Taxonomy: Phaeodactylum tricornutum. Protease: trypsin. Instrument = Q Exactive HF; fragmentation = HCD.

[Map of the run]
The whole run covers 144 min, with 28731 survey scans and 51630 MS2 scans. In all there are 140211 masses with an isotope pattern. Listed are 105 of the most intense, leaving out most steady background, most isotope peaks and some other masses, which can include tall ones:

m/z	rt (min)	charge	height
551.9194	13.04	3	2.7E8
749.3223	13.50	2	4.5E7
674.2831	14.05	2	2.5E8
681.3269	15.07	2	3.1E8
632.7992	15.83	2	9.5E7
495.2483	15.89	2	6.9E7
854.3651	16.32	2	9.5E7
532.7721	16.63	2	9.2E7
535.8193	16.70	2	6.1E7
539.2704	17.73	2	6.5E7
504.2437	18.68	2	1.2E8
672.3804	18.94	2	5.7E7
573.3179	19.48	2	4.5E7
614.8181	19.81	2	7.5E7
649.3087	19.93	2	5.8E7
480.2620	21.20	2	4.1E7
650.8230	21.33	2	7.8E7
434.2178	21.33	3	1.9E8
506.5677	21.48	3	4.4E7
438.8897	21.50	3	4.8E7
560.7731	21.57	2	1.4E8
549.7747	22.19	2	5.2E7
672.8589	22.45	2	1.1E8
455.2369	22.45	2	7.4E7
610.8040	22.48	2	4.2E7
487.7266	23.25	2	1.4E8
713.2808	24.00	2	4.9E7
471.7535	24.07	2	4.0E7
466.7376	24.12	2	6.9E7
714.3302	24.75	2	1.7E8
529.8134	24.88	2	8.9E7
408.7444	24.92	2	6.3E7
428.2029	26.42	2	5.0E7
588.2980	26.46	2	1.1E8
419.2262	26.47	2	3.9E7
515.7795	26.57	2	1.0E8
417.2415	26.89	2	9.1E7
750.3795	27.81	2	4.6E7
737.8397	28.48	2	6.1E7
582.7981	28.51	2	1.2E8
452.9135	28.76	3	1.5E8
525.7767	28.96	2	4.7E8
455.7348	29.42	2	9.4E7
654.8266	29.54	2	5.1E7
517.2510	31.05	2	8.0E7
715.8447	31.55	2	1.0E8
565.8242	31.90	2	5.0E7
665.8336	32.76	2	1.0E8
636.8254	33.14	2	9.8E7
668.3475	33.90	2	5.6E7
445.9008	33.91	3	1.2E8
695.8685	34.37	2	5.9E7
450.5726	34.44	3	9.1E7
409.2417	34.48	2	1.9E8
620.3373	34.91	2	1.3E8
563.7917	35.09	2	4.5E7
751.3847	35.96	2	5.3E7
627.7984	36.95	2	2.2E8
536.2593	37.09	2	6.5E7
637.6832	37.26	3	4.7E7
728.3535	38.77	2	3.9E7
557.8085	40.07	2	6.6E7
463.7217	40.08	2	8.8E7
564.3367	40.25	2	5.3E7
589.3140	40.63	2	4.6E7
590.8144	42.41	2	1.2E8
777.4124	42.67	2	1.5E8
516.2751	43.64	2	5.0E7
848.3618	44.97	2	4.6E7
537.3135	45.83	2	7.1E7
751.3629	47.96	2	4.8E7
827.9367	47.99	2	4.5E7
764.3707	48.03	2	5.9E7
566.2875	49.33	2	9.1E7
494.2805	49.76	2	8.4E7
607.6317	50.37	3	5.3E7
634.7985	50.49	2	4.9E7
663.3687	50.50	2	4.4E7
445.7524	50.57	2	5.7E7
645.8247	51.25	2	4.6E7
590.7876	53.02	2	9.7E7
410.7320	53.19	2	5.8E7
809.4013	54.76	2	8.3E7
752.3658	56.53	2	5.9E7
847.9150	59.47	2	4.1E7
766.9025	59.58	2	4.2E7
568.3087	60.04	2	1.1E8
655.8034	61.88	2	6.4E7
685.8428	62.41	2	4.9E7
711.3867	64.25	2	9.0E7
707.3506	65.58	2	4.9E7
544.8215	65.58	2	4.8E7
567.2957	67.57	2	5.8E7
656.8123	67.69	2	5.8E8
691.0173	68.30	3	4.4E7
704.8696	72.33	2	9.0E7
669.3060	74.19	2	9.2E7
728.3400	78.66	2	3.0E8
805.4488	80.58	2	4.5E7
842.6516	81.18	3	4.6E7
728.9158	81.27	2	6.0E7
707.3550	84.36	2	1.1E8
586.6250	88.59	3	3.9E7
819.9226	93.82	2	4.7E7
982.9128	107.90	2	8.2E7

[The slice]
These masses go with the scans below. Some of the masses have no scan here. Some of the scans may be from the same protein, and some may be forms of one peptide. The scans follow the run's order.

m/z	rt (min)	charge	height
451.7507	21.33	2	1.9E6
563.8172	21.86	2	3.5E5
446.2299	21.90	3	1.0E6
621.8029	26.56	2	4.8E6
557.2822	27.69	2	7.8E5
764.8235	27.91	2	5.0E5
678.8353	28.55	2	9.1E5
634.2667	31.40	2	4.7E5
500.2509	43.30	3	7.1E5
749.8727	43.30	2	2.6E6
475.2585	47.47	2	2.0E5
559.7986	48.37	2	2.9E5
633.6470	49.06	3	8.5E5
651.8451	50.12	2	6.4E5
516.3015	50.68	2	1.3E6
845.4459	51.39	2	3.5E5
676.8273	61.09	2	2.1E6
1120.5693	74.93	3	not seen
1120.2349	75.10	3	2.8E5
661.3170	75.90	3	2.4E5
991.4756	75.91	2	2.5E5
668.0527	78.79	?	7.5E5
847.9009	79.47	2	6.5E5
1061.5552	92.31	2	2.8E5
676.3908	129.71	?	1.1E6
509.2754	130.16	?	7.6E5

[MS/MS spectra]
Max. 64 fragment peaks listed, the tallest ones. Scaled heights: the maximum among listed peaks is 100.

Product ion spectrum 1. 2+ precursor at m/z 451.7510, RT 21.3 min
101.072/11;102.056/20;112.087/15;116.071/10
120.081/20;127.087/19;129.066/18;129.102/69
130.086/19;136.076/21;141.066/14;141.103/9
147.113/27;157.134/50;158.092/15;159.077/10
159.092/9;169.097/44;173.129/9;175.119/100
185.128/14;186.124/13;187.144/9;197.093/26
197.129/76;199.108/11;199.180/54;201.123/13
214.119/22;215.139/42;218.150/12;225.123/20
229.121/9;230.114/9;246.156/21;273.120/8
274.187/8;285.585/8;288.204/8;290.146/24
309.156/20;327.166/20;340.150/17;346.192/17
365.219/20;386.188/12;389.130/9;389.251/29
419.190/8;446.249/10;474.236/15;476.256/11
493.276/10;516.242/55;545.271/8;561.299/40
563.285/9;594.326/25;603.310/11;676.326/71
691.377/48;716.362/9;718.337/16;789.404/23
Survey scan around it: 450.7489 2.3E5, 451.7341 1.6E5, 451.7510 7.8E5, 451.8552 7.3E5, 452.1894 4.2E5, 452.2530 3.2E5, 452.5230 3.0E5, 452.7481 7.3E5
Sequence: IIDGDTIR
Match probability: 0.99
Next best: none in contention
Marked peaks:
101.072/11 = none;102.056/20 = none;112.087/15 = immonium R-NH3;116.071/10 = none
120.081/20 = none;127.087/19 = none;129.066/18 = none;129.102/69 = none
130.086/19 = none;136.076/21 = none;141.066/14 = none;141.103/9 = none
147.113/27 = none;157.134/50 = none;158.092/15 = y1-NH3;159.077/10 = none
159.092/9 = none;169.097/44 = none;173.129/9 = none;175.119/100 = y1
185.128/14 = none;186.124/13 = none;187.144/9 = none;197.093/26 = none
197.129/76 = none;199.108/11 = none;199.180/54 = a2;201.123/13 = none
214.119/22 = none;215.139/42 = none;218.150/12 = none;225.123/20 = none
229.121/9 = none;230.114/9 = none;246.156/21 = none;273.120/8 = none
274.187/8 = none;285.585/8 = none;288.204/8 = y2;290.146/24 = none
309.156/20 = none;327.166/20 = none;340.150/17 = none;346.192/17 = none
365.219/20 = none;386.188/12 = none;389.130/9 = internal DGDT;389.251/29 = y3
419.190/8 = none;446.249/10 = none;474.236/15 = none;476.256/11 = none
493.276/10 = none;516.242/55 = none;545.271/8 = none;561.299/40 = y5
563.285/9 = none;594.326/25 = none;603.310/11 = none;676.326/71 = y6
691.377/48 = none;716.362/9 = none;718.337/16 = none;789.404/23 = y7

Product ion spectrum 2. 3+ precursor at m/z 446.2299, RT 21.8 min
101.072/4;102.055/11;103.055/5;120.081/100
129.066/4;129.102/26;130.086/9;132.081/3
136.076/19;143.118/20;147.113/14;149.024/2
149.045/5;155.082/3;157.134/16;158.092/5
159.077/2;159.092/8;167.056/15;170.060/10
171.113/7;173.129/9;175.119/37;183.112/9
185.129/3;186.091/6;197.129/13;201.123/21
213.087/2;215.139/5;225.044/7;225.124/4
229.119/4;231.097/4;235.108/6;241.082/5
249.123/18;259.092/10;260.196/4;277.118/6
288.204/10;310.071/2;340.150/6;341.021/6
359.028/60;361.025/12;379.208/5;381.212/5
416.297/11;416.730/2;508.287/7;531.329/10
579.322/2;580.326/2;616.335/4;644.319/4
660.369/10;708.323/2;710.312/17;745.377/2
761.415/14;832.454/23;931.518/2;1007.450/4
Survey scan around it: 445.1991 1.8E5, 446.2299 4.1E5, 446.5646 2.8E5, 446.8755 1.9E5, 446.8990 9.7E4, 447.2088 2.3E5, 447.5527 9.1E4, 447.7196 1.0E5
Sequence: FEEVATEDKIR
Match probability: 0.99
Next best: none in contention
Marked peaks:
101.072/4 = none;102.055/11 = immonium E;103.055/5 = none;120.081/100 = immonium F
129.066/4 = none;129.102/26 = none;130.086/9 = none;132.081/3 = none
136.076/19 = none;143.118/20 = none;147.113/14 = none;149.024/2 = none
149.045/5 = none;155.082/3 = none;157.134/16 = none;158.092/5 = y1-NH3
159.077/2 = none;159.092/8 = none;167.056/15 = none;170.060/10 = none
171.113/7 = none;173.129/9 = none;175.119/37 = y1;183.112/9 = none
185.129/3 = none;186.091/6 = none;197.129/13 = none;201.123/21 = none
213.087/2 = none;215.139/5 = none;225.044/7 = none;225.124/4 = none
229.119/4 = none;231.097/4 = none;235.108/6 = none;241.082/5 = none
249.123/18 = a2;259.092/10 = none;260.196/4 = none;277.118/6 = b2
288.204/10 = y2;310.071/2 = none;340.150/6 = none;341.021/6 = none
359.028/60 = none;361.025/12 = none;379.208/5 = none;381.212/5 = y6 2+
416.297/11 = y3;416.730/2 = y7 2+;508.287/7 = none;531.329/10 = y4
579.322/2 = none;580.326/2 = none;616.335/4 = none;644.319/4 = none
660.369/10 = y5;708.323/2 = none;710.312/17 = none;745.377/2 = none
761.415/14 = y6;832.454/23 = y7;931.518/2 = y8;1007.450/4 = none

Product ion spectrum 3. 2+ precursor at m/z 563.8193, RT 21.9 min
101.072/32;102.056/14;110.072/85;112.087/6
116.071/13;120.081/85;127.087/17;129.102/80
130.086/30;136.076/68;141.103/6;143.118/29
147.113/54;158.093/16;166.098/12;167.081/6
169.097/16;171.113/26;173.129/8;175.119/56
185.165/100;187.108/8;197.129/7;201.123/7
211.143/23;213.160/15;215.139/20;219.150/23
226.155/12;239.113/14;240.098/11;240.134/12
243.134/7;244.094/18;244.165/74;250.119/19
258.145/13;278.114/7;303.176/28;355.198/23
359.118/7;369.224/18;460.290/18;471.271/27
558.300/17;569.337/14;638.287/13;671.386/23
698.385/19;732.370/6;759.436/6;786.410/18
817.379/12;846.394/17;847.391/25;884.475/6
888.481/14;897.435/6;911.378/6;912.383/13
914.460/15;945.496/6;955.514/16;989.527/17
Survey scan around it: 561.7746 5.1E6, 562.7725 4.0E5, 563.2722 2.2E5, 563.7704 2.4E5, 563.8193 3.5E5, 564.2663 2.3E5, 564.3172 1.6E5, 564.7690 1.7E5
Sequence: AVASVETVPPR as its M+1 isotope
Match probability: 0.75
Next best: none in contention
Marked peaks:
101.072/32 = none;102.056/14 = immonium E;110.072/85 = none;112.087/6 = immonium R-NH3
116.071/13 = none;120.081/85 = none;127.087/17 = none;129.102/80 = none
130.086/30 = none;136.076/68 = none;141.103/6 = none;143.118/29 = a2
147.113/54 = none;158.093/16 = y1-NH3;166.098/12 = none;167.081/6 = none
169.097/16 = none;171.113/26 = b2;173.129/8 = none;175.119/56 = y1
185.165/100 = none;187.108/8 = none;197.129/7 = none;201.123/7 = none
211.143/23 = none;213.160/15 = none;215.139/20 = none;219.150/23 = none
226.155/12 = none;239.113/14 = none;240.098/11 = none;240.134/12 = none
243.134/7 = none;244.094/18 = none;244.165/74 = none;250.119/19 = none
258.145/13 = none;278.114/7 = none;303.176/28 = none;355.198/23 = none
359.118/7 = none;369.224/18 = y3;460.290/18 = none;471.271/27 = none
558.300/17 = none;569.337/14 = y5;638.287/13 = none;671.386/23 = none
698.385/19 = y6;732.370/6 = none;759.436/6 = none;786.410/18 = none
817.379/12 = none;846.394/17 = none;847.391/25 = none;884.475/6 = y8
888.481/14 = none;897.435/6 = none;911.378/6 = none;912.383/13 = none
914.460/15 = none;945.496/6 = none;955.514/16 = y9;989.527/17 = none

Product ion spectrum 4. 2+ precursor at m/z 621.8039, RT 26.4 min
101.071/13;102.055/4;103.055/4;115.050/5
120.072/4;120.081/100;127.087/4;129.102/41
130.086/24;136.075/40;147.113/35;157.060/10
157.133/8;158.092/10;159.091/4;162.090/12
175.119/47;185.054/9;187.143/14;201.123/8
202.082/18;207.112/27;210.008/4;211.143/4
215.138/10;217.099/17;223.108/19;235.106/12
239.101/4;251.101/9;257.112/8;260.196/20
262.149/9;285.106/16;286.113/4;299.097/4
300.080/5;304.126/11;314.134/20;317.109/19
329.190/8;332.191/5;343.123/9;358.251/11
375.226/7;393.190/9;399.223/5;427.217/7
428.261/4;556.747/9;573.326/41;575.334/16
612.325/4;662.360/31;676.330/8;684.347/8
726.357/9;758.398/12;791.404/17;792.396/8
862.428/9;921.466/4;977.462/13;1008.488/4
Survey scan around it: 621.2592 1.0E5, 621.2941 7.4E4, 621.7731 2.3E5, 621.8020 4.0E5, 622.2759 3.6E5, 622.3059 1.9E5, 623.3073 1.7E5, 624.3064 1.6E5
Sequence: FSSYGQPTDIK
Match probability: 0.99
Next best: none in contention
Marked peaks:
101.071/13 = immonium Q;102.055/4 = none;103.055/4 = none;115.050/5 = none
120.072/4 = none;120.081/100 = immonium F;127.087/4 = none;129.102/41 = y1-H2O
130.086/24 = y1-NH3;136.075/40 = immonium Y;147.113/35 = y1;157.060/10 = none
157.133/8 = none;158.092/10 = none;159.091/4 = none;162.090/12 = none
175.119/47 = none;185.054/9 = none;187.143/14 = none;201.123/8 = none
202.082/18 = none;207.112/27 = a2;210.008/4 = none;211.143/4 = none
215.138/10 = none;217.099/17 = b2-H2O;223.108/19 = internal SY-CO;235.106/12 = b2
239.101/4 = none;251.101/9 = internal SY;257.112/8 = none;260.196/20 = y2
262.149/9 = none;285.106/16 = none;286.113/4 = none;299.097/4 = none
300.080/5 = none;304.126/11 = b3-H2O;314.134/20 = internal PTD;317.109/19 = none
329.190/8 = none;332.191/5 = none;343.123/9 = none;358.251/11 = none
375.226/7 = y3;393.190/9 = none;399.223/5 = none;427.217/7 = internal PTDI
428.261/4 = none;556.747/9 = none;573.326/41 = y5;575.334/16 = none
612.325/4 = none;662.360/31 = none;676.330/8 = none;684.347/8 = y6-NH3
726.357/9 = none;758.398/12 = y7;791.404/17 = none;792.396/8 = none
862.428/9 = none;921.466/4 = y8;977.462/13 = none;1008.488/4 = y9

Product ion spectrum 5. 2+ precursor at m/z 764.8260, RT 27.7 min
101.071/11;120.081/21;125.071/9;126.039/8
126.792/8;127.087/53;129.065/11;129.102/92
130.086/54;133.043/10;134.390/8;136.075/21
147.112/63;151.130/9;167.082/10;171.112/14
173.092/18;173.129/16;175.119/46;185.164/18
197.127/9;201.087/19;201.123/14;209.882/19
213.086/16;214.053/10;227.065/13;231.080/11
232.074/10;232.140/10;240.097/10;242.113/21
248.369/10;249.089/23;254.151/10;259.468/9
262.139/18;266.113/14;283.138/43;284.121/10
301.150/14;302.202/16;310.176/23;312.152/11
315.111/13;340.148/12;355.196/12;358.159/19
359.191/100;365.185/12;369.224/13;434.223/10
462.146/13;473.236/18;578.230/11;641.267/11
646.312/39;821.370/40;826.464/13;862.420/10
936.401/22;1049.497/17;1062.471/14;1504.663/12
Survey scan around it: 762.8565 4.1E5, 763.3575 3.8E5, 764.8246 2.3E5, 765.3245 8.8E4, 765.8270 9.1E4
Sequence: AC(cam)TM(ox)IDGGSFNPDK
Match probability: 0.99
Next best: none in contention
Marked peaks:
101.071/11 = none;120.081/21 = immonium F;125.071/9 = none;126.039/8 = none
126.792/8 = none;127.087/53 = none;129.065/11 = none;129.102/92 = y1-H2O
130.086/54 = y1-NH3;133.043/10 = immonium C(cam);134.390/8 = none;136.075/21 = none
147.112/63 = y1;151.130/9 = none;167.082/10 = none;171.112/14 = none
173.092/18 = none;173.129/16 = none;175.119/46 = none;185.164/18 = none
197.127/9 = none;201.087/19 = none;201.123/14 = none;209.882/19 = none
213.086/16 = none;214.053/10 = none;227.065/13 = none;231.080/11 = none
232.074/10 = b2;232.140/10 = none;240.097/10 = none;242.113/21 = none
248.369/10 = none;249.089/23 = none;254.151/10 = none;259.468/9 = none
262.139/18 = y2;266.113/14 = none;283.138/43 = none;284.121/10 = none
301.150/14 = none;302.202/16 = none;310.176/23 = none;312.152/11 = none
315.111/13 = b3-H2O;340.148/12 = none;355.196/12 = none;358.159/19 = none
359.191/100 = y3;365.185/12 = none;369.224/13 = none;434.223/10 = none
462.146/13 = b4-H2O;473.236/18 = y4;578.230/11 = none;641.267/11 = none
646.312/39 = none;821.370/40 = y8;826.464/13 = none;862.420/10 = none
936.401/22 = y9;1049.497/17 = y10;1062.471/14 = none;1504.663/12 = none

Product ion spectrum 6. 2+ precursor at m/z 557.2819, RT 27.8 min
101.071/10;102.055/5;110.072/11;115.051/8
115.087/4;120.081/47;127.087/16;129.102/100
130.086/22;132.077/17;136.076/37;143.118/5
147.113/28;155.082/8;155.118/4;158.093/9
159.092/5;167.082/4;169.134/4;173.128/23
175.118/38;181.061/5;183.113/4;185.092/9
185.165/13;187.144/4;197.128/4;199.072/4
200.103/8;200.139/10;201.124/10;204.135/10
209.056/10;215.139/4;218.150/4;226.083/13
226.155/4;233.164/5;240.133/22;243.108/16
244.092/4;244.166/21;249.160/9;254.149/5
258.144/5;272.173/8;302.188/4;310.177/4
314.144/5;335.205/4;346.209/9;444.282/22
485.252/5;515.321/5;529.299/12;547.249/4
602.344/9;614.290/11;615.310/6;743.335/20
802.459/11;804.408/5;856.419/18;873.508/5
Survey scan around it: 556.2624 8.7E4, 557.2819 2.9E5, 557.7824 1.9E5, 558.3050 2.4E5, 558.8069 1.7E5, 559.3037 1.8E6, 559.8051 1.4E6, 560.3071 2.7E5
Sequence: EKLEEFYR
Match probability: 0.98
Next best: none in contention
Marked peaks:
101.071/10 = none;102.055/5 = a1;110.072/11 = none;115.051/8 = none
115.087/4 = none;120.081/47 = immonium F;127.087/16 = none;129.102/100 = none
130.086/22 = none;132.077/17 = none;136.076/37 = immonium Y;143.118/5 = none
147.113/28 = none;155.082/8 = none;155.118/4 = none;158.093/9 = y1-NH3
159.092/5 = none;167.082/4 = none;169.134/4 = none;173.128/23 = none
175.118/38 = y1;181.061/5 = none;183.113/4 = none;185.092/9 = none
185.165/13 = none;187.144/4 = none;197.128/4 = none;199.072/4 = none
200.103/8 = none;200.139/10 = none;201.124/10 = none;204.135/10 = none
209.056/10 = none;215.139/4 = none;218.150/4 = none;226.083/13 = none
226.155/4 = none;233.164/5 = none;240.133/22 = b2-H2O;243.108/16 = none
244.092/4 = none;244.166/21 = none;249.160/9 = none;254.149/5 = none
258.144/5 = b2;272.173/8 = none;302.188/4 = none;310.177/4 = none
314.144/5 = none;335.205/4 = none;346.209/9 = none;444.282/22 = none
485.252/5 = y3;515.321/5 = none;529.299/12 = none;547.249/4 = none
602.344/9 = none;614.290/11 = y4;615.310/6 = none;743.335/20 = y5
802.459/11 = none;804.408/5 = none;856.419/18 = y6;873.508/5 = none

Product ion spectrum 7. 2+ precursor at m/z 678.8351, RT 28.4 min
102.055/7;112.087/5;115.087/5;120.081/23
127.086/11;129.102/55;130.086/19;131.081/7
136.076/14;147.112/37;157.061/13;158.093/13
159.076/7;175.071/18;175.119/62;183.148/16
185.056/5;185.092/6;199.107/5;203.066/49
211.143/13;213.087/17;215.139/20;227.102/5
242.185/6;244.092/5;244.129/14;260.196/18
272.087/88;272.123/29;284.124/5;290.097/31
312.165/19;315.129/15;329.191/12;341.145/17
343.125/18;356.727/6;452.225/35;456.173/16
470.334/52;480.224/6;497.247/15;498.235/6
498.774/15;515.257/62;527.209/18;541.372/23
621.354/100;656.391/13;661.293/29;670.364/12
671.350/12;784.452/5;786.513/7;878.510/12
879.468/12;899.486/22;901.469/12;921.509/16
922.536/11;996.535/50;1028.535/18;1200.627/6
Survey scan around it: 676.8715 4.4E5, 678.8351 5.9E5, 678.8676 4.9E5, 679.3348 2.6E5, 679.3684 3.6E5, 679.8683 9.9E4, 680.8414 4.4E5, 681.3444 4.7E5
Sequence: SDSAPDQDAPILK
Match probability: 0.99
Next best: none in contention
Marked peaks:
102.055/7 = none;112.087/5 = none;115.087/5 = none;120.081/23 = none
127.086/11 = none;129.102/55 = y1-H2O;130.086/19 = y1-NH3;131.081/7 = none
136.076/14 = none;147.112/37 = y1;157.061/13 = none;158.093/13 = none
159.076/7 = none;175.071/18 = a2;175.119/62 = none;183.148/16 = none
185.056/5 = b2-H2O;185.092/6 = none;199.107/5 = none;203.066/49 = b2
211.143/13 = none;213.087/17 = none;215.139/20 = none;227.102/5 = none
242.185/6 = y2-H2O;244.092/5 = none;244.129/14 = none;260.196/18 = y2
272.087/88 = b3-H2O;272.123/29 = none;284.124/5 = internal APD;290.097/31 = b3
312.165/19 = none;315.129/15 = internal QDA;329.191/12 = none;341.145/17 = internal PDQ
343.125/18 = b4-H2O;356.727/6 = none;452.225/35 = none;456.173/16 = internal PDQD
470.334/52 = y4;480.224/6 = none;497.247/15 = none;498.235/6 = none
498.774/15 = y9 2+;515.257/62 = none;527.209/18 = internal PDQDA;541.372/23 = y5
621.354/100 = none;656.391/13 = y6;661.293/29 = none;670.364/12 = none
671.350/12 = none;784.452/5 = y7;786.513/7 = none;878.510/12 = none
879.468/12 = none;899.486/22 = y8;901.469/12 = none;921.509/16 = none
922.536/11 = none;996.535/50 = y9;1028.535/18 = none;1200.627/6 = none

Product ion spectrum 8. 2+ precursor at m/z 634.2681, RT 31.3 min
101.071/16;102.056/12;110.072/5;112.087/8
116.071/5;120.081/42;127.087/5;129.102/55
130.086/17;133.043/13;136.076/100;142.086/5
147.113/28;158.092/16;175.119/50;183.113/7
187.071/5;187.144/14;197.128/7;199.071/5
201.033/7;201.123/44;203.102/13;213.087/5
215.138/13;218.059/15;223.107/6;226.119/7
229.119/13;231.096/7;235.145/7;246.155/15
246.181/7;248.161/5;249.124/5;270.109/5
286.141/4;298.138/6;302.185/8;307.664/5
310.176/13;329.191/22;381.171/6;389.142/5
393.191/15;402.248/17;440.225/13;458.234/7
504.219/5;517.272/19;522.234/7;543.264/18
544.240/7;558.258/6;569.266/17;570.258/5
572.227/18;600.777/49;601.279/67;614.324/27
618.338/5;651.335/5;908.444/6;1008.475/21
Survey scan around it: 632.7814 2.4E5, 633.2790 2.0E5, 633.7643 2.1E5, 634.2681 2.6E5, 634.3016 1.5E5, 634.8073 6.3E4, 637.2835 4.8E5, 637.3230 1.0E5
Sequence: none found

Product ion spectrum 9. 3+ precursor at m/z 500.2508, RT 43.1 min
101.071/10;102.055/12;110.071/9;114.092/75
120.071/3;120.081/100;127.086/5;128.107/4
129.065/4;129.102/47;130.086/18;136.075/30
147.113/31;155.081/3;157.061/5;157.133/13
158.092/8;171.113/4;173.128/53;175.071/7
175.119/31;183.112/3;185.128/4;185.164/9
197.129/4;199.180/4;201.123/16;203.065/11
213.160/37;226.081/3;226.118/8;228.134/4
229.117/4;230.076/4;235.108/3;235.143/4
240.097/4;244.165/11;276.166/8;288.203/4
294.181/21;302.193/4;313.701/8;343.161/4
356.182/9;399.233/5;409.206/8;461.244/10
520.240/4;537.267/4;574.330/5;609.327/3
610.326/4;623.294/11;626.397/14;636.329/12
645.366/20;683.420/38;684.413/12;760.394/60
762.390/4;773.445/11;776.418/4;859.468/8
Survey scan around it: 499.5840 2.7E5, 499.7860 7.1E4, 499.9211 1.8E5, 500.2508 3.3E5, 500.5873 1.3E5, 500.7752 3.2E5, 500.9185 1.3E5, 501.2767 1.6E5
Sequence: TGDTAFLAVSSSTGGK
Match probability: 0.55
Next best: none in contention
Marked peaks:
101.071/10 = none;102.055/12 = none;110.071/9 = none;114.092/75 = none
120.071/3 = none;120.081/100 = immonium F;127.086/5 = none;128.107/4 = none
129.065/4 = none;129.102/47 = y1-H2O;130.086/18 = y1-NH3;136.075/30 = none
147.113/31 = y1;155.081/3 = none;157.061/5 = none;157.133/13 = none
158.092/8 = none;171.113/4 = none;173.128/53 = none;175.071/7 = none
175.119/31 = none;183.112/3 = none;185.128/4 = none;185.164/9 = none
197.129/4 = none;199.180/4 = none;201.123/16 = none;203.065/11 = none
213.160/37 = none;226.081/3 = none;226.118/8 = none;228.134/4 = none
229.117/4 = none;230.076/4 = none;235.108/3 = none;235.143/4 = none
240.097/4 = none;244.165/11 = none;276.166/8 = none;288.203/4 = none
294.181/21 = none;302.193/4 = none;313.701/8 = none;343.161/4 = none
356.182/9 = none;399.233/5 = none;409.206/8 = none;461.244/10 = none
520.240/4 = none;537.267/4 = none;574.330/5 = none;609.327/3 = none
610.326/4 = none;623.294/11 = y7;626.397/14 = none;636.329/12 = none
645.366/20 = none;683.420/38 = none;684.413/12 = none;760.394/60 = none
762.390/4 = none;773.445/11 = none;776.418/4 = none;859.468/8 = none

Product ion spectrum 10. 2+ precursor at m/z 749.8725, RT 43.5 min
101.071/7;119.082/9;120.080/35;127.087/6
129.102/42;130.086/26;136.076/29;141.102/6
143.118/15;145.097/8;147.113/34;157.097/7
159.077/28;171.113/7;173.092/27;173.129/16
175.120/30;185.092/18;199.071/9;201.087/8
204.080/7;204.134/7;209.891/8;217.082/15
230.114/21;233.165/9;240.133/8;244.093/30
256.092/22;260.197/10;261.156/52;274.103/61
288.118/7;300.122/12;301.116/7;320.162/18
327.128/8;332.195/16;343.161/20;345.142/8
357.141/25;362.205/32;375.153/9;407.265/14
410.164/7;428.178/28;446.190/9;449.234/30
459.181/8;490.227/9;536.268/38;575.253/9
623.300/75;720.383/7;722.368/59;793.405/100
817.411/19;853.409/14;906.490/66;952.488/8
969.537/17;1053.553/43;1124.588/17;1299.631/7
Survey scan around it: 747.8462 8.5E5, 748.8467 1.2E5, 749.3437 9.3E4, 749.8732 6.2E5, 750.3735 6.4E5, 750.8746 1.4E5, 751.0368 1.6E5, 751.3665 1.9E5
Sequence: TGDTAFLAVSSSTGGK
Match probability: 0.99
Next best: none in contention
Marked peaks:
101.071/7 = none;119.082/9 = none;120.080/35 = immonium F;127.087/6 = none
129.102/42 = y1-H2O;130.086/26 = y1-NH3;136.076/29 = none;141.102/6 = none
143.118/15 = internal AV-CO;145.097/8 = internal TA-CO;147.113/34 = y1;157.097/7 = none
159.077/28 = b2;171.113/7 = internal AV;173.092/27 = internal TA;173.129/16 = none
175.120/30 = none;185.092/18 = none;199.071/9 = internal DT-H2O;201.087/8 = none
204.080/7 = none;204.134/7 = y2;209.891/8 = none;217.082/15 = internal DT
230.114/21 = none;233.165/9 = none;240.133/8 = none;244.093/30 = none
256.092/22 = b3-H2O;260.197/10 = none;261.156/52 = y3;274.103/61 = b3
288.118/7 = internal DTA;300.122/12 = none;301.116/7 = none;320.162/18 = internal TAF
327.128/8 = none;332.195/16 = internal AFL;343.161/20 = none;345.142/8 = internal GDTA
357.141/25 = b4-H2O;362.205/32 = y4;375.153/9 = b4;407.265/14 = none
410.164/7 = none;428.178/28 = b5-H2O;446.190/9 = b5;449.234/30 = y5
459.181/8 = none;490.227/9 = none;536.268/38 = y6;575.253/9 = b6-H2O
623.300/75 = y7;720.383/7 = none;722.368/59 = y8;793.405/100 = y9
817.411/19 = none;853.409/14 = none;906.490/66 = y10;952.488/8 = none
969.537/17 = none;1053.553/43 = y11;1124.588/17 = y12;1299.631/7 = none

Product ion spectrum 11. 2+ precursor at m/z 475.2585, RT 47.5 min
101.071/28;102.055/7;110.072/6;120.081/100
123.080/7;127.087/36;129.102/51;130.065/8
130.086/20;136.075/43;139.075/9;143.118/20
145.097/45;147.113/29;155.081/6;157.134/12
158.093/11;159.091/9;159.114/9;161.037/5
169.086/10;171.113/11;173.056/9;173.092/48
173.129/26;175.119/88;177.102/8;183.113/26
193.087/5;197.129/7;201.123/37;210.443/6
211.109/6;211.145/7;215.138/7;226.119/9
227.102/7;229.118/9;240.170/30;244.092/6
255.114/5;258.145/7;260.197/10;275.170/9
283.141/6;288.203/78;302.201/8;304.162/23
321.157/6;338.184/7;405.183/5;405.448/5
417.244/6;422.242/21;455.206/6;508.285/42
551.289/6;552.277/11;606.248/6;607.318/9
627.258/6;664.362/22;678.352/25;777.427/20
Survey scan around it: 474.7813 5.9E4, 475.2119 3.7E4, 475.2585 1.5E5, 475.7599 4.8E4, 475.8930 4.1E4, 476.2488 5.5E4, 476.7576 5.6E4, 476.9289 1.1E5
Sequence: TAVAGFDIR
Match probability: 0.98
Next best: none in contention
Marked peaks:
101.071/28 = none;102.055/7 = none;110.072/6 = none;120.081/100 = immonium F
123.080/7 = none;127.087/36 = none;129.102/51 = none;130.065/8 = none
130.086/20 = none;136.075/43 = none;139.075/9 = none;143.118/20 = none
145.097/45 = a2;147.113/29 = none;155.081/6 = b2-H2O;157.134/12 = none
158.093/11 = y1-NH3;159.091/9 = none;159.114/9 = none;161.037/5 = none
169.086/10 = none;171.113/11 = none;173.056/9 = none;173.092/48 = b2
173.129/26 = none;175.119/88 = y1;177.102/8 = none;183.113/26 = none
193.087/5 = none;197.129/7 = none;201.123/37 = none;210.443/6 = none
211.109/6 = none;211.145/7 = none;215.138/7 = none;226.119/9 = none
227.102/7 = none;229.118/9 = none;240.170/30 = none;244.092/6 = none
255.114/5 = none;258.145/7 = none;260.197/10 = none;275.170/9 = none
283.141/6 = none;288.203/78 = y2;302.201/8 = none;304.162/23 = y5 2+
321.157/6 = none;338.184/7 = none;405.183/5 = none;405.448/5 = none
417.244/6 = none;422.242/21 = none;455.206/6 = none;508.285/42 = none
551.289/6 = none;552.277/11 = none;606.248/6 = none;607.318/9 = y5
627.258/6 = none;664.362/22 = none;678.352/25 = y6;777.427/20 = y7

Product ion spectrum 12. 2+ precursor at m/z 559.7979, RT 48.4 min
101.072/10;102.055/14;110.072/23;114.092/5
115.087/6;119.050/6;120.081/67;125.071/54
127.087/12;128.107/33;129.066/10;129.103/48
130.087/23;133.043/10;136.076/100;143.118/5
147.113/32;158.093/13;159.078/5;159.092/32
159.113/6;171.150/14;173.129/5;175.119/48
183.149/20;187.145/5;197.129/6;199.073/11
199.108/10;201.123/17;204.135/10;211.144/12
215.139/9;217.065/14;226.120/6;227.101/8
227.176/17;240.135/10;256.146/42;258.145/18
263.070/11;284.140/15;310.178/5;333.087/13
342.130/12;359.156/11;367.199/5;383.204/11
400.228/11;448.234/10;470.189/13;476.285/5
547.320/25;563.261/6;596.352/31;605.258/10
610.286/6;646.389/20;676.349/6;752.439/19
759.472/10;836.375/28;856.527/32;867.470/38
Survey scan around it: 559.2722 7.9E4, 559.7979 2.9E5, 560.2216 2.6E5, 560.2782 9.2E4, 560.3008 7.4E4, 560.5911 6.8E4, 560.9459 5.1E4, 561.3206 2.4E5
Sequence: M(ox)DPLVASLTR
Match probability: 0.90
Next best: none in contention
Marked peaks:
101.072/10 = none;102.055/14 = none;110.072/23 = none;114.092/5 = none
115.087/6 = none;119.050/6 = none;120.081/67 = none;125.071/54 = none
127.087/12 = none;128.107/33 = none;129.066/10 = none;129.103/48 = none
130.087/23 = none;133.043/10 = none;136.076/100 = none;143.118/5 = none
147.113/32 = none;158.093/13 = y1-NH3;159.078/5 = none;159.092/32 = none
159.113/6 = none;171.150/14 = none;173.129/5 = none;175.119/48 = y1
183.149/20 = none;187.145/5 = none;197.129/6 = none;199.073/11 = b2-CH4SO
199.108/10 = none;201.123/17 = none;204.135/10 = none;211.144/12 = none
215.139/9 = none;217.065/14 = none;226.120/6 = none;227.101/8 = none
227.176/17 = none;240.135/10 = none;256.146/42 = none;258.145/18 = none
263.070/11 = b2;284.140/15 = none;310.178/5 = none;333.087/13 = none
342.130/12 = none;359.156/11 = none;367.199/5 = none;383.204/11 = none
400.228/11 = none;448.234/10 = none;470.189/13 = none;476.285/5 = y4
547.320/25 = y5;563.261/6 = none;596.352/31 = none;605.258/10 = none
610.286/6 = none;646.389/20 = y6;676.349/6 = none;752.439/19 = none
759.472/10 = y7;836.375/28 = none;856.527/32 = y8;867.470/38 = none

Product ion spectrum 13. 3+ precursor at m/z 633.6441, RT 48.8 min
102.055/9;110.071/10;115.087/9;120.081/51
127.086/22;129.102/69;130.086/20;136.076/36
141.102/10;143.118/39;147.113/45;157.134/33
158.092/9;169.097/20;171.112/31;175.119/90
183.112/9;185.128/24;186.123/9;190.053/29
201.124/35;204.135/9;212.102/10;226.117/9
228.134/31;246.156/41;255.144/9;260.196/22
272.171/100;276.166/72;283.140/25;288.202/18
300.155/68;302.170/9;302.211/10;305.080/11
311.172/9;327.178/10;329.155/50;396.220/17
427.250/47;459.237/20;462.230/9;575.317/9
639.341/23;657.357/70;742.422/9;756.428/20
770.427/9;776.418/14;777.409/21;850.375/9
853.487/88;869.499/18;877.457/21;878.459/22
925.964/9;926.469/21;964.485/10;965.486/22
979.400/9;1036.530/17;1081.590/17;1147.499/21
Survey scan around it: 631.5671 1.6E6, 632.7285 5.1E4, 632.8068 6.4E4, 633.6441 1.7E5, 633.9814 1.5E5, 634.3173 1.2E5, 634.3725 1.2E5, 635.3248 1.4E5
Sequence: DKPGQLIPAEC(cam)DLADTR
Match probability: 0.90
Next best: none in contention
Marked peaks:
102.055/9 = immonium E;110.071/10 = none;115.087/9 = none;120.081/51 = none
127.086/22 = none;129.102/69 = none;130.086/20 = none;136.076/36 = none
141.102/10 = none;143.118/39 = none;147.113/45 = none;157.134/33 = none
158.092/9 = y1-NH3;169.097/20 = none;171.112/31 = none;175.119/90 = y1
183.112/9 = none;185.128/24 = none;186.123/9 = none;190.053/29 = none
201.124/35 = none;204.135/9 = none;212.102/10 = none;226.117/9 = b2-H2O
228.134/31 = none;246.156/41 = none;255.144/9 = none;260.196/22 = none
272.171/100 = none;276.166/72 = y2;283.140/25 = none;288.202/18 = none
300.155/68 = none;302.170/9 = none;302.211/10 = none;305.080/11 = none
311.172/9 = b6-H2O 2+;327.178/10 = none;329.155/50 = none;396.220/17 = none
427.250/47 = none;459.237/20 = none;462.230/9 = y4;575.317/9 = y5
639.341/23 = b6;657.357/70 = none;742.422/9 = none;756.428/20 = none
770.427/9 = none;776.418/14 = none;777.409/21 = none;850.375/9 = y7
853.487/88 = none;869.499/18 = none;877.457/21 = none;878.459/22 = none
925.964/9 = none;926.469/21 = none;964.485/10 = none;965.486/22 = none
979.400/9 = y8;1036.530/17 = none;1081.590/17 = none;1147.499/21 = y10

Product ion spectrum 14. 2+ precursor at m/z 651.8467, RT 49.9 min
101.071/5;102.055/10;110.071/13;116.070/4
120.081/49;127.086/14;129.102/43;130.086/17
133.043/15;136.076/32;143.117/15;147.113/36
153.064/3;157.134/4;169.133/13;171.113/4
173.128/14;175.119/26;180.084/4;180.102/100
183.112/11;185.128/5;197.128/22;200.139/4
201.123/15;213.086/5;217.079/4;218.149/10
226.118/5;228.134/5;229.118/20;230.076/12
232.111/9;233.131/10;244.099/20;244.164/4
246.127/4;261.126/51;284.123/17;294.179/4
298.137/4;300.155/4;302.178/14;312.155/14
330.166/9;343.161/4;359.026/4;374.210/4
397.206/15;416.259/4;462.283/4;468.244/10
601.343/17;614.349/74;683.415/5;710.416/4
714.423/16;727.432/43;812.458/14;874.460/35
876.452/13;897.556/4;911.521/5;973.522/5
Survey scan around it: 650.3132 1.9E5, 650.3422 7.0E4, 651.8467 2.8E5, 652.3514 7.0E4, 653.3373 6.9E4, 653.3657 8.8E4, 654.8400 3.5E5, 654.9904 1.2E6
Sequence: LDTVC(cam)LNAGLAR
Match probability: 0.99
Next best: none in contention
Marked peaks:
101.071/5 = none;102.055/10 = none;110.071/13 = none;116.070/4 = none
120.081/49 = none;127.086/14 = none;129.102/43 = none;130.086/17 = none
133.043/15 = immonium C(cam);136.076/32 = none;143.117/15 = none;147.113/36 = none
153.064/3 = none;157.134/4 = none;169.133/13 = none;171.113/4 = none
173.128/14 = none;175.119/26 = y1;180.084/4 = none;180.102/100 = none
183.112/11 = none;185.128/5 = none;197.128/22 = none;200.139/4 = none
201.123/15 = a2;213.086/5 = none;217.079/4 = none;218.149/10 = none
226.118/5 = none;228.134/5 = none;229.118/20 = b2;230.076/12 = none
232.111/9 = none;233.131/10 = none;244.099/20 = none;244.164/4 = none
246.127/4 = none;261.126/51 = none;284.123/17 = none;294.179/4 = none
298.137/4 = none;300.155/4 = none;302.178/14 = none;312.155/14 = b3-H2O
330.166/9 = b3;343.161/4 = none;359.026/4 = none;374.210/4 = none
397.206/15 = none;416.259/4 = y4;462.283/4 = none;468.244/10 = none
601.343/17 = y6;614.349/74 = none;683.415/5 = none;710.416/4 = none
714.423/16 = y7;727.432/43 = none;812.458/14 = none;874.460/35 = y8
876.452/13 = none;897.556/4 = none;911.521/5 = none;973.522/5 = y9

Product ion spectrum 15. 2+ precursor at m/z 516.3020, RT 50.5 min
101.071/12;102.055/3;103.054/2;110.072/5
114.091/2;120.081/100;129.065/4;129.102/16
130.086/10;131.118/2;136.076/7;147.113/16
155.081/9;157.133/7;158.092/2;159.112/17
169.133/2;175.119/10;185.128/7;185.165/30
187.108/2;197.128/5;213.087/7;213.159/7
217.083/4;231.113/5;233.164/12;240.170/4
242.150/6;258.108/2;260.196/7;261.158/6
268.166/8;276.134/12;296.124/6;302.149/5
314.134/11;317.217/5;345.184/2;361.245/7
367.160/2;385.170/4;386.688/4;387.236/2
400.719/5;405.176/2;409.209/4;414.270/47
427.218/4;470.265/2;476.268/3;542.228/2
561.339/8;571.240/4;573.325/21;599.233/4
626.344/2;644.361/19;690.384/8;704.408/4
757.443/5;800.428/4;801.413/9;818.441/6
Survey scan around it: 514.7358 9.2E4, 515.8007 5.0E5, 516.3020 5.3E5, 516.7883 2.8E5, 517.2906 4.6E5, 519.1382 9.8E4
Sequence: VLQEFPGIK as its M+1 isotope
Match probability: 0.99
Next best: none in contention
Marked peaks:
101.071/12 = immonium Q;102.055/3 = immonium E;103.054/2 = none;110.072/5 = none
114.091/2 = none;120.081/100 = immonium F;129.065/4 = none;129.102/16 = y1-H2O
130.086/10 = y1-NH3;131.118/2 = none;136.076/7 = none;147.113/16 = y1
155.081/9 = internal PG;157.133/7 = none;158.092/2 = none;159.112/17 = none
169.133/2 = none;175.119/10 = none;185.128/7 = none;185.165/30 = a2
187.108/2 = none;197.128/5 = none;213.087/7 = none;213.159/7 = b2
217.083/4 = none;231.113/5 = none;233.164/12 = none;240.170/4 = none
242.150/6 = internal LQ;258.108/2 = internal QE;260.196/7 = y2;261.158/6 = none
268.166/8 = internal PGI;276.134/12 = none;296.124/6 = none;302.149/5 = internal FPG
314.134/11 = none;317.217/5 = y3;345.184/2 = none;361.245/7 = none
367.160/2 = none;385.170/4 = none;386.688/4 = none;387.236/2 = none
400.719/5 = y7-H2O 2+;405.176/2 = internal QEF;409.209/4 = none;414.270/47 = y4
427.218/4 = none;470.265/2 = b4;476.268/3 = none;542.228/2 = none
561.339/8 = y5;571.240/4 = none;573.325/21 = none;599.233/4 = none
626.344/2 = none;644.361/19 = none;690.384/8 = y6;704.408/4 = none
757.443/5 = none;800.428/4 = y7-H2O;801.413/9 = y7-NH3;818.441/6 = y7

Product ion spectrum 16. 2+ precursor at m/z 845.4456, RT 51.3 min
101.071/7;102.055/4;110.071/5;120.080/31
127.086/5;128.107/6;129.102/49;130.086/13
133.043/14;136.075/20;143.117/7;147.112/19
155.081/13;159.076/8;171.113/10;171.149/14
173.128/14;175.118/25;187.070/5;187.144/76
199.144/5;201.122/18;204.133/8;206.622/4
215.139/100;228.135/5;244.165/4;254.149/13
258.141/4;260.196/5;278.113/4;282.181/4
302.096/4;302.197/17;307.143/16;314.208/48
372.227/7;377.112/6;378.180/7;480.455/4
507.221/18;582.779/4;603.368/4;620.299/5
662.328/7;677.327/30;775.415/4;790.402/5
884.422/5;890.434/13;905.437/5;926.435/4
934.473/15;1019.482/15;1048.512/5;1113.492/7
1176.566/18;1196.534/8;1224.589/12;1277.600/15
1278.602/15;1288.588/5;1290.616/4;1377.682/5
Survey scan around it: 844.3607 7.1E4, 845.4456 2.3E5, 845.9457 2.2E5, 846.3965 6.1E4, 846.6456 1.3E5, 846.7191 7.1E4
Sequence: TIVVTGANSGIGLEAC(cam)K
Match probability: 0.99
Next best: none in contention
Marked peaks:
101.071/7 = none;102.055/4 = immonium E;110.071/5 = none;120.080/31 = none
127.086/5 = none;128.107/6 = none;129.102/49 = y1-H2O;130.086/13 = y1-NH3
133.043/14 = immonium C(cam);136.075/20 = none;143.117/7 = internal GI-CO;147.112/19 = y1
155.081/13 = none;159.076/8 = internal TG;171.113/10 = internal GI;171.149/14 = internal VV-CO
173.128/14 = internal VT-CO;175.118/25 = none;187.070/5 = none;187.144/76 = a2
199.144/5 = internal VV;201.122/18 = internal VT;204.133/8 = none;206.622/4 = none
215.139/100 = b2;228.135/5 = internal GIG;244.165/4 = none;254.149/13 = none
258.141/4 = none;260.196/5 = none;278.113/4 = none;282.181/4 = none
302.096/4 = none;302.197/17 = none;307.143/16 = y2;314.208/48 = b3
372.227/7 = none;377.112/6 = none;378.180/7 = y3;480.455/4 = none
507.221/18 = y4;582.779/4 = none;603.368/4 = none;620.299/5 = y5
662.328/7 = none;677.327/30 = y6;775.415/4 = none;790.402/5 = y7
884.422/5 = none;890.434/13 = none;905.437/5 = none;926.435/4 = none
934.473/15 = y9;1019.482/15 = none;1048.512/5 = y10;1113.492/7 = none
1176.566/18 = y12;1196.534/8 = none;1224.589/12 = none;1277.600/15 = y13
1278.602/15 = y13 M+1;1288.588/5 = none;1290.616/4 = none;1377.682/5 = none

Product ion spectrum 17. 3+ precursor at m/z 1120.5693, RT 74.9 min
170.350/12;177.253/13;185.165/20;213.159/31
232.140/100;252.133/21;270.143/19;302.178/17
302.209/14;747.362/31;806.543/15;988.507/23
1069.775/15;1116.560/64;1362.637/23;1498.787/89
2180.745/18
Sequence: IVVTASGVHDPESPGGAQGTPATLGALQGLETDGR as its M+1 isotope
Match probability: 0.60
Next best: none in contention
Marked peaks:
170.350/12 = none;177.253/13 = none;185.165/20 = a2;213.159/31 = b2
232.140/100 = y2;252.133/21 = internal TPA-H2O;270.143/19 = internal TPA;302.178/17 = none
302.209/14 = none;747.362/31 = y7;806.543/15 = none;988.507/23 = y9
1069.775/15 = none;1116.560/64 = y11;1362.637/23 = none;1498.787/89 = y15
2180.745/18 = none

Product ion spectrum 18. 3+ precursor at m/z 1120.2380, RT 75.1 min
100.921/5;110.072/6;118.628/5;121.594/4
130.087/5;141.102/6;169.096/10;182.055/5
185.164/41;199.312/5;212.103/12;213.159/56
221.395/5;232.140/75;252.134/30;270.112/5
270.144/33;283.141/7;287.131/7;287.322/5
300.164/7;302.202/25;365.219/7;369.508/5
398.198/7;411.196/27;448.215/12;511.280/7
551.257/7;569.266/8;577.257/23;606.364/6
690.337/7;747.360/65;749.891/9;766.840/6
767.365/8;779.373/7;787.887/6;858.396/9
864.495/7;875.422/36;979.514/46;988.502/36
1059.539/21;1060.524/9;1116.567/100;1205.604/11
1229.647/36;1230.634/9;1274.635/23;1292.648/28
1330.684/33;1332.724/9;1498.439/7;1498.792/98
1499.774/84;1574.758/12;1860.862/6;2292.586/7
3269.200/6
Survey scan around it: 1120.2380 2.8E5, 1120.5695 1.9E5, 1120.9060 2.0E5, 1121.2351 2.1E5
Sequence: IVVTASGVHDPESPGGAQGTPATLGALQGLETDGR
Match probability: 0.99
Next best: none in contention
Marked peaks:
100.921/5 = none;110.072/6 = immonium H;118.628/5 = none;121.594/4 = none
130.087/5 = none;141.102/6 = internal PA-CO;169.096/10 = internal PA;182.055/5 = none
185.164/41 = a2;199.312/5 = none;212.103/12 = internal PGG;213.159/56 = b2
221.395/5 = none;232.140/75 = y2;252.134/30 = internal TPA-H2O;270.112/5 = none
270.144/33 = internal TPA;283.141/7 = internal PGGA;287.131/7 = none;287.322/5 = none
300.164/7 = none;302.202/25 = none;365.219/7 = none;369.508/5 = none
398.198/7 = none;411.196/27 = internal PGGAQ;448.215/12 = y4;511.280/7 = none
551.257/7 = none;569.266/8 = none;577.257/23 = y5;606.364/6 = none
690.337/7 = y6;747.360/65 = y7;749.891/9 = y15 2+;766.840/6 = none
767.365/8 = none;779.373/7 = none;787.887/6 = b17 2+;858.396/9 = y8-NH3
864.495/7 = b9;875.422/36 = y8;979.514/46 = b10;988.502/36 = y9
1059.539/21 = y10;1060.524/9 = none;1116.567/100 = y11;1205.604/11 = b12
1229.647/36 = y12;1230.634/9 = none;1274.635/23 = b13-H2O;1292.648/28 = b13
1330.684/33 = y13;1332.724/9 = none;1498.439/7 = none;1498.792/98 = y15
1499.774/84 = none;1574.758/12 = b17;1860.862/6 = none;2292.586/7 = none
3269.200/6 = none

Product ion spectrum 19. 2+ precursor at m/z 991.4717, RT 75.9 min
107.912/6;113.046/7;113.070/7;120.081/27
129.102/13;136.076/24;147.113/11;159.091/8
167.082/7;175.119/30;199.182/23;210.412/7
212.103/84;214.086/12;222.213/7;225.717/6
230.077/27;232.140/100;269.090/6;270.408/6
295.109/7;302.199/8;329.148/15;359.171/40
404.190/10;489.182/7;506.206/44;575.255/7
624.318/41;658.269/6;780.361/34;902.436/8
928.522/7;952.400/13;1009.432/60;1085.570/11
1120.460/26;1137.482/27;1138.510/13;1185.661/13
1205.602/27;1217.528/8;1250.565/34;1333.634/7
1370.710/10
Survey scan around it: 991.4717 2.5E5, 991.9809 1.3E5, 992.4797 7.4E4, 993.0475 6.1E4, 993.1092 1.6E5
Sequence: IIPNFM(ox)IQGGDFTQGN(deam)GR
Match probability: 0.90
Next best: none in contention
Marked peaks:
107.912/6 = none;113.046/7 = none;113.070/7 = none;120.081/27 = immonium F
129.102/13 = none;136.076/24 = none;147.113/11 = none;159.091/8 = none
167.082/7 = none;175.119/30 = y1;199.182/23 = a2;210.412/7 = none
212.103/84 = internal PN;214.086/12 = none;222.213/7 = none;225.717/6 = none
230.077/27 = internal GGD;232.140/100 = y2;269.090/6 = none;270.408/6 = none
295.109/7 = internal FM(ox);302.199/8 = none;329.148/15 = none;359.171/40 = internal PNF
404.190/10 = y4;489.182/7 = none;506.206/44 = internal PNFM(ox);575.255/7 = none
624.318/41 = none;658.269/6 = none;780.361/34 = y7;902.436/8 = none
928.522/7 = none;952.400/13 = y9;1009.432/60 = y10;1085.570/11 = none
1120.460/26 = y11-NH3;1137.482/27 = y11;1138.510/13 = none;1185.661/13 = none
1205.602/27 = none;1217.528/8 = none;1250.565/34 = y12;1333.634/7 = none
1370.710/10 = none

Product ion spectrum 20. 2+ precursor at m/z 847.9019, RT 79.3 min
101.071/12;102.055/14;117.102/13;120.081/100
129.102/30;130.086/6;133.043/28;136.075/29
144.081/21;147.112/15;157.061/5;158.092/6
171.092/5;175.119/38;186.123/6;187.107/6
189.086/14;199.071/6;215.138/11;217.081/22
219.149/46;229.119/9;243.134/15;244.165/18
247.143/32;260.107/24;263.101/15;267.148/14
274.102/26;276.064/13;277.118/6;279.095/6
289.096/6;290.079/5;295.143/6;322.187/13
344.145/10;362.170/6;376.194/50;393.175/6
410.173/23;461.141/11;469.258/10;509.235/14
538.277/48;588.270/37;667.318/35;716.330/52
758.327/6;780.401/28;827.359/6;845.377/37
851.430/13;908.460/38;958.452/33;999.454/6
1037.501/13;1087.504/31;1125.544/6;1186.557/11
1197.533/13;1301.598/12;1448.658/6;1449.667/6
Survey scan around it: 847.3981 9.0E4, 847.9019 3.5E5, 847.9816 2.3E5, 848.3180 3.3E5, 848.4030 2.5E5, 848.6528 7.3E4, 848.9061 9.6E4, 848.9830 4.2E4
Sequence: VFFDVEIEGAPDSGGR
Match probability: 0.99
Next best: none in contention
Marked peaks:
101.071/12 = none;102.055/14 = immonium E;117.102/13 = none;120.081/100 = immonium F
129.102/30 = none;130.086/6 = none;133.043/28 = none;136.075/29 = none
144.081/21 = none;147.112/15 = none;157.061/5 = none;158.092/6 = y1-NH3
171.092/5 = none;175.119/38 = y1;186.123/6 = none;187.107/6 = none
189.086/14 = none;199.071/6 = none;215.138/11 = internal EI-CO;217.081/22 = none
219.149/46 = a2;229.119/9 = internal VE;243.134/15 = internal EI;244.165/18 = none
247.143/32 = b2;260.107/24 = none;263.101/15 = internal FD;267.148/14 = internal FF-CO
274.102/26 = none;276.064/13 = none;277.118/6 = none;279.095/6 = none
289.096/6 = none;290.079/5 = none;295.143/6 = internal FF;322.187/13 = none
344.145/10 = internal DVE;362.170/6 = internal FDV;376.194/50 = y4;393.175/6 = none
410.173/23 = none;461.141/11 = none;469.258/10 = none;509.235/14 = b4
538.277/48 = none;588.270/37 = y6;667.318/35 = none;716.330/52 = y8
758.327/6 = none;780.401/28 = none;827.359/6 = y9-H2O;845.377/37 = y9
851.430/13 = none;908.460/38 = none;958.452/33 = y10;999.454/6 = none
1037.501/13 = none;1087.504/31 = y11;1125.544/6 = none;1186.557/11 = y12
1197.533/13 = none;1301.598/12 = y13;1448.658/6 = y14;1449.667/6 = y14 M+1

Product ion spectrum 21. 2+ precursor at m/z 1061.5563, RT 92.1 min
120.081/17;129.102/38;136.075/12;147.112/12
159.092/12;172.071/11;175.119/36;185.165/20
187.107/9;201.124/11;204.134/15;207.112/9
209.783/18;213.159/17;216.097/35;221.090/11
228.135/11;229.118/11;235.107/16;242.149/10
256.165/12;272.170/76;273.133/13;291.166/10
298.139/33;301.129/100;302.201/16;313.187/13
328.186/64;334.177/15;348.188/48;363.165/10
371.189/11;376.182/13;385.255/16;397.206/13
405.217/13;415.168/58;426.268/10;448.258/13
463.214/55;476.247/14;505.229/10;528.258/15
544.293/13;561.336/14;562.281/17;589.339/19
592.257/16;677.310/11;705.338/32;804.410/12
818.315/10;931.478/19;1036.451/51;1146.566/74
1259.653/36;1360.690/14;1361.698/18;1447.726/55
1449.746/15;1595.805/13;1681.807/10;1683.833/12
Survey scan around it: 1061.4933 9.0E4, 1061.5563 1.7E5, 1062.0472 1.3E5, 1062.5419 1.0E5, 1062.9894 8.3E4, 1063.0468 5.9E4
Sequence: VLDLSFSTLSQSTQTEIPR
Match probability: 0.99
Next best: none in contention
Marked peaks:
120.081/17 = immonium F;129.102/38 = none;136.075/12 = none;147.112/12 = none
159.092/12 = none;172.071/11 = none;175.119/36 = y1;185.165/20 = a2
187.107/9 = none;201.124/11 = none;204.134/15 = none;207.112/9 = none
209.783/18 = none;213.159/17 = b2;216.097/35 = none;221.090/11 = none
228.135/11 = none;229.118/11 = none;235.107/16 = none;242.149/10 = none
256.165/12 = none;272.170/76 = y2;273.133/13 = none;291.166/10 = none
298.139/33 = none;301.129/100 = none;302.201/16 = none;313.187/13 = none
328.186/64 = b3;334.177/15 = none;348.188/48 = internal LSF;363.165/10 = none
371.189/11 = none;376.182/13 = none;385.255/16 = y3;397.206/13 = none
405.217/13 = none;415.168/58 = none;426.268/10 = none;448.258/13 = none
463.214/55 = internal DLSF;476.247/14 = none;505.229/10 = none;528.258/15 = none
544.293/13 = none;561.336/14 = none;562.281/17 = none;589.339/19 = none
592.257/16 = none;677.310/11 = none;705.338/32 = none;804.410/12 = none
818.315/10 = none;931.478/19 = y8;1036.451/51 = none;1146.566/74 = y10
1259.653/36 = y11;1360.690/14 = y12;1361.698/18 = b13-H2O;1447.726/55 = y13
1449.746/15 = none;1595.805/13 = none;1681.807/10 = y15;1683.833/12 = none

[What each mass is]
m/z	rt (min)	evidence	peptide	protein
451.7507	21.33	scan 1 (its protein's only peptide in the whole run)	IIDGDTIR	TNase-like domain-containing protein (B7FXC3) (rests on one peptide)
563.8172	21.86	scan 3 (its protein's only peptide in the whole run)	AVASVETVPPR as its M+1 isotope (uncertain)	TNase-like domain-containing protein (B7FXC3), if the peptide is right (rests on one peptide)
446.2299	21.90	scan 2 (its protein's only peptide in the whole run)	FEEVATEDKIR	HMG box domain-containing protein (A0A8J9T9H9) (rests on one peptide)
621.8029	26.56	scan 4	FSSYGQPTDIK	Uncharacterized protein (A0A8J9T1M9)
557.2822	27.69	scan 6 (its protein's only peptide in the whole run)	EKLEEFYR	Nuclear transcription factor Y subunit (A0A8J9X3Y4) (rests on one peptide)
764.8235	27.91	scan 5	AC(cam)TM(ox)IDGGSFNPDK	Uncharacterized protein (B7FQU9)
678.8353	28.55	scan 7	SDSAPDQDAPILK	Uncharacterized protein (B7FUB6)
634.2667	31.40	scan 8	unassigned	-
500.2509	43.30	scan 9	TGDTAFLAVSSSTGGK (uncertain)	Uncharacterized protein (A0A8J9T1M9), if the peptide is right
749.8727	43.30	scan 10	TGDTAFLAVSSSTGGK	Uncharacterized protein (A0A8J9T1M9)
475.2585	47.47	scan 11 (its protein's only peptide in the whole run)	TAVAGFDIR	C3H1-type domain-containing protein (B5Y560) (rests on one peptide)
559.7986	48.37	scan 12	M(ox)DPLVASLTR	Uncharacterized protein (B7FUB6)
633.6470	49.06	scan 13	DKPGQLIPAEC(cam)DLADTR	Uncharacterized protein (B7FQU9)
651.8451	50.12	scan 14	LDTVC(cam)LNAGLAR	Uncharacterized protein (B7FQU9)
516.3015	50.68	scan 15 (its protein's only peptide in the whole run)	VLQEFPGIK as its M+1 isotope	HMG box domain-containing protein (A0A8J9T9H9) (rests on one peptide)
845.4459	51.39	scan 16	TIVVTGANSGIGLEAC(cam)K	Uncharacterized protein (B7FQU9)
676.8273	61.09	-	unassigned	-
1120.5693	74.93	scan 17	IVVTASGVHDPESPGGAQGTPATLGALQGLETDGR as its M+1 isotope (uncertain)	Uncharacterized protein (B7FQU9), if the peptide is right
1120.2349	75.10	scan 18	IVVTASGVHDPESPGGAQGTPATLGALQGLETDGR	Uncharacterized protein (B7FQU9)
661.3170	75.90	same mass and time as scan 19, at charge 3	IIPNFM(ox)IQGGDFTQGN(deam)GR	Peptidyl-prolyl cis-trans isomerase (B5Y4H4)
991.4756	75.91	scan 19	IIPNFM(ox)IQGGDFTQGN(deam)GR	Peptidyl-prolyl cis-trans isomerase (B5Y4H4)
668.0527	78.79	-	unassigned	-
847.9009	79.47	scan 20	VFFDVEIEGAPDSGGR	Peptidyl-prolyl cis-trans isomerase (B5Y4H4)
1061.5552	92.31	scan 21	VLDLSFSTLSQSTQTEIPR	Uncharacterized protein (A0A8J9T1M9)
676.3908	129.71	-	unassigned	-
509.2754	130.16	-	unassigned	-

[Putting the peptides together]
- Scans 2 and 15: 2 peptides of HMG box domain-containing protein (PTTT1_LOCUS14154, A0A8J9T9H9). These scans cover residues 39-47 and 70-80 of its 90 residues.
- Scans 4, 10 and 21: 3 peptides of Uncharacterized protein (PTTT1_LOCUS18543, A0A8J9T1M9). These scans cover residues 164-179, 200-210 and 222-240 of its 303 residues. Scan 9 may belong here too.
- Scans 5, 13, 14, 16 and 18: 5 peptides of Uncharacterized protein (PHATRDRAFT_43164, B7FQU9). These scans cover residues 95-111, 139-155, 174-185 and 227-275 of its 298 residues. Scan 17 may belong here too.
- Scans 7 and 12: 2 peptides of Uncharacterized protein (PHATRDRAFT_33952, B7FUB6). These scans cover residues 84-106 of its 197 residues.
- Scans 19 and 20: 2 peptides of Peptidyl-prolyl cis-trans isomerase (PHATR_18458, B5Y4H4). These scans cover residues 27-42 and 86-103 of its 194 residues.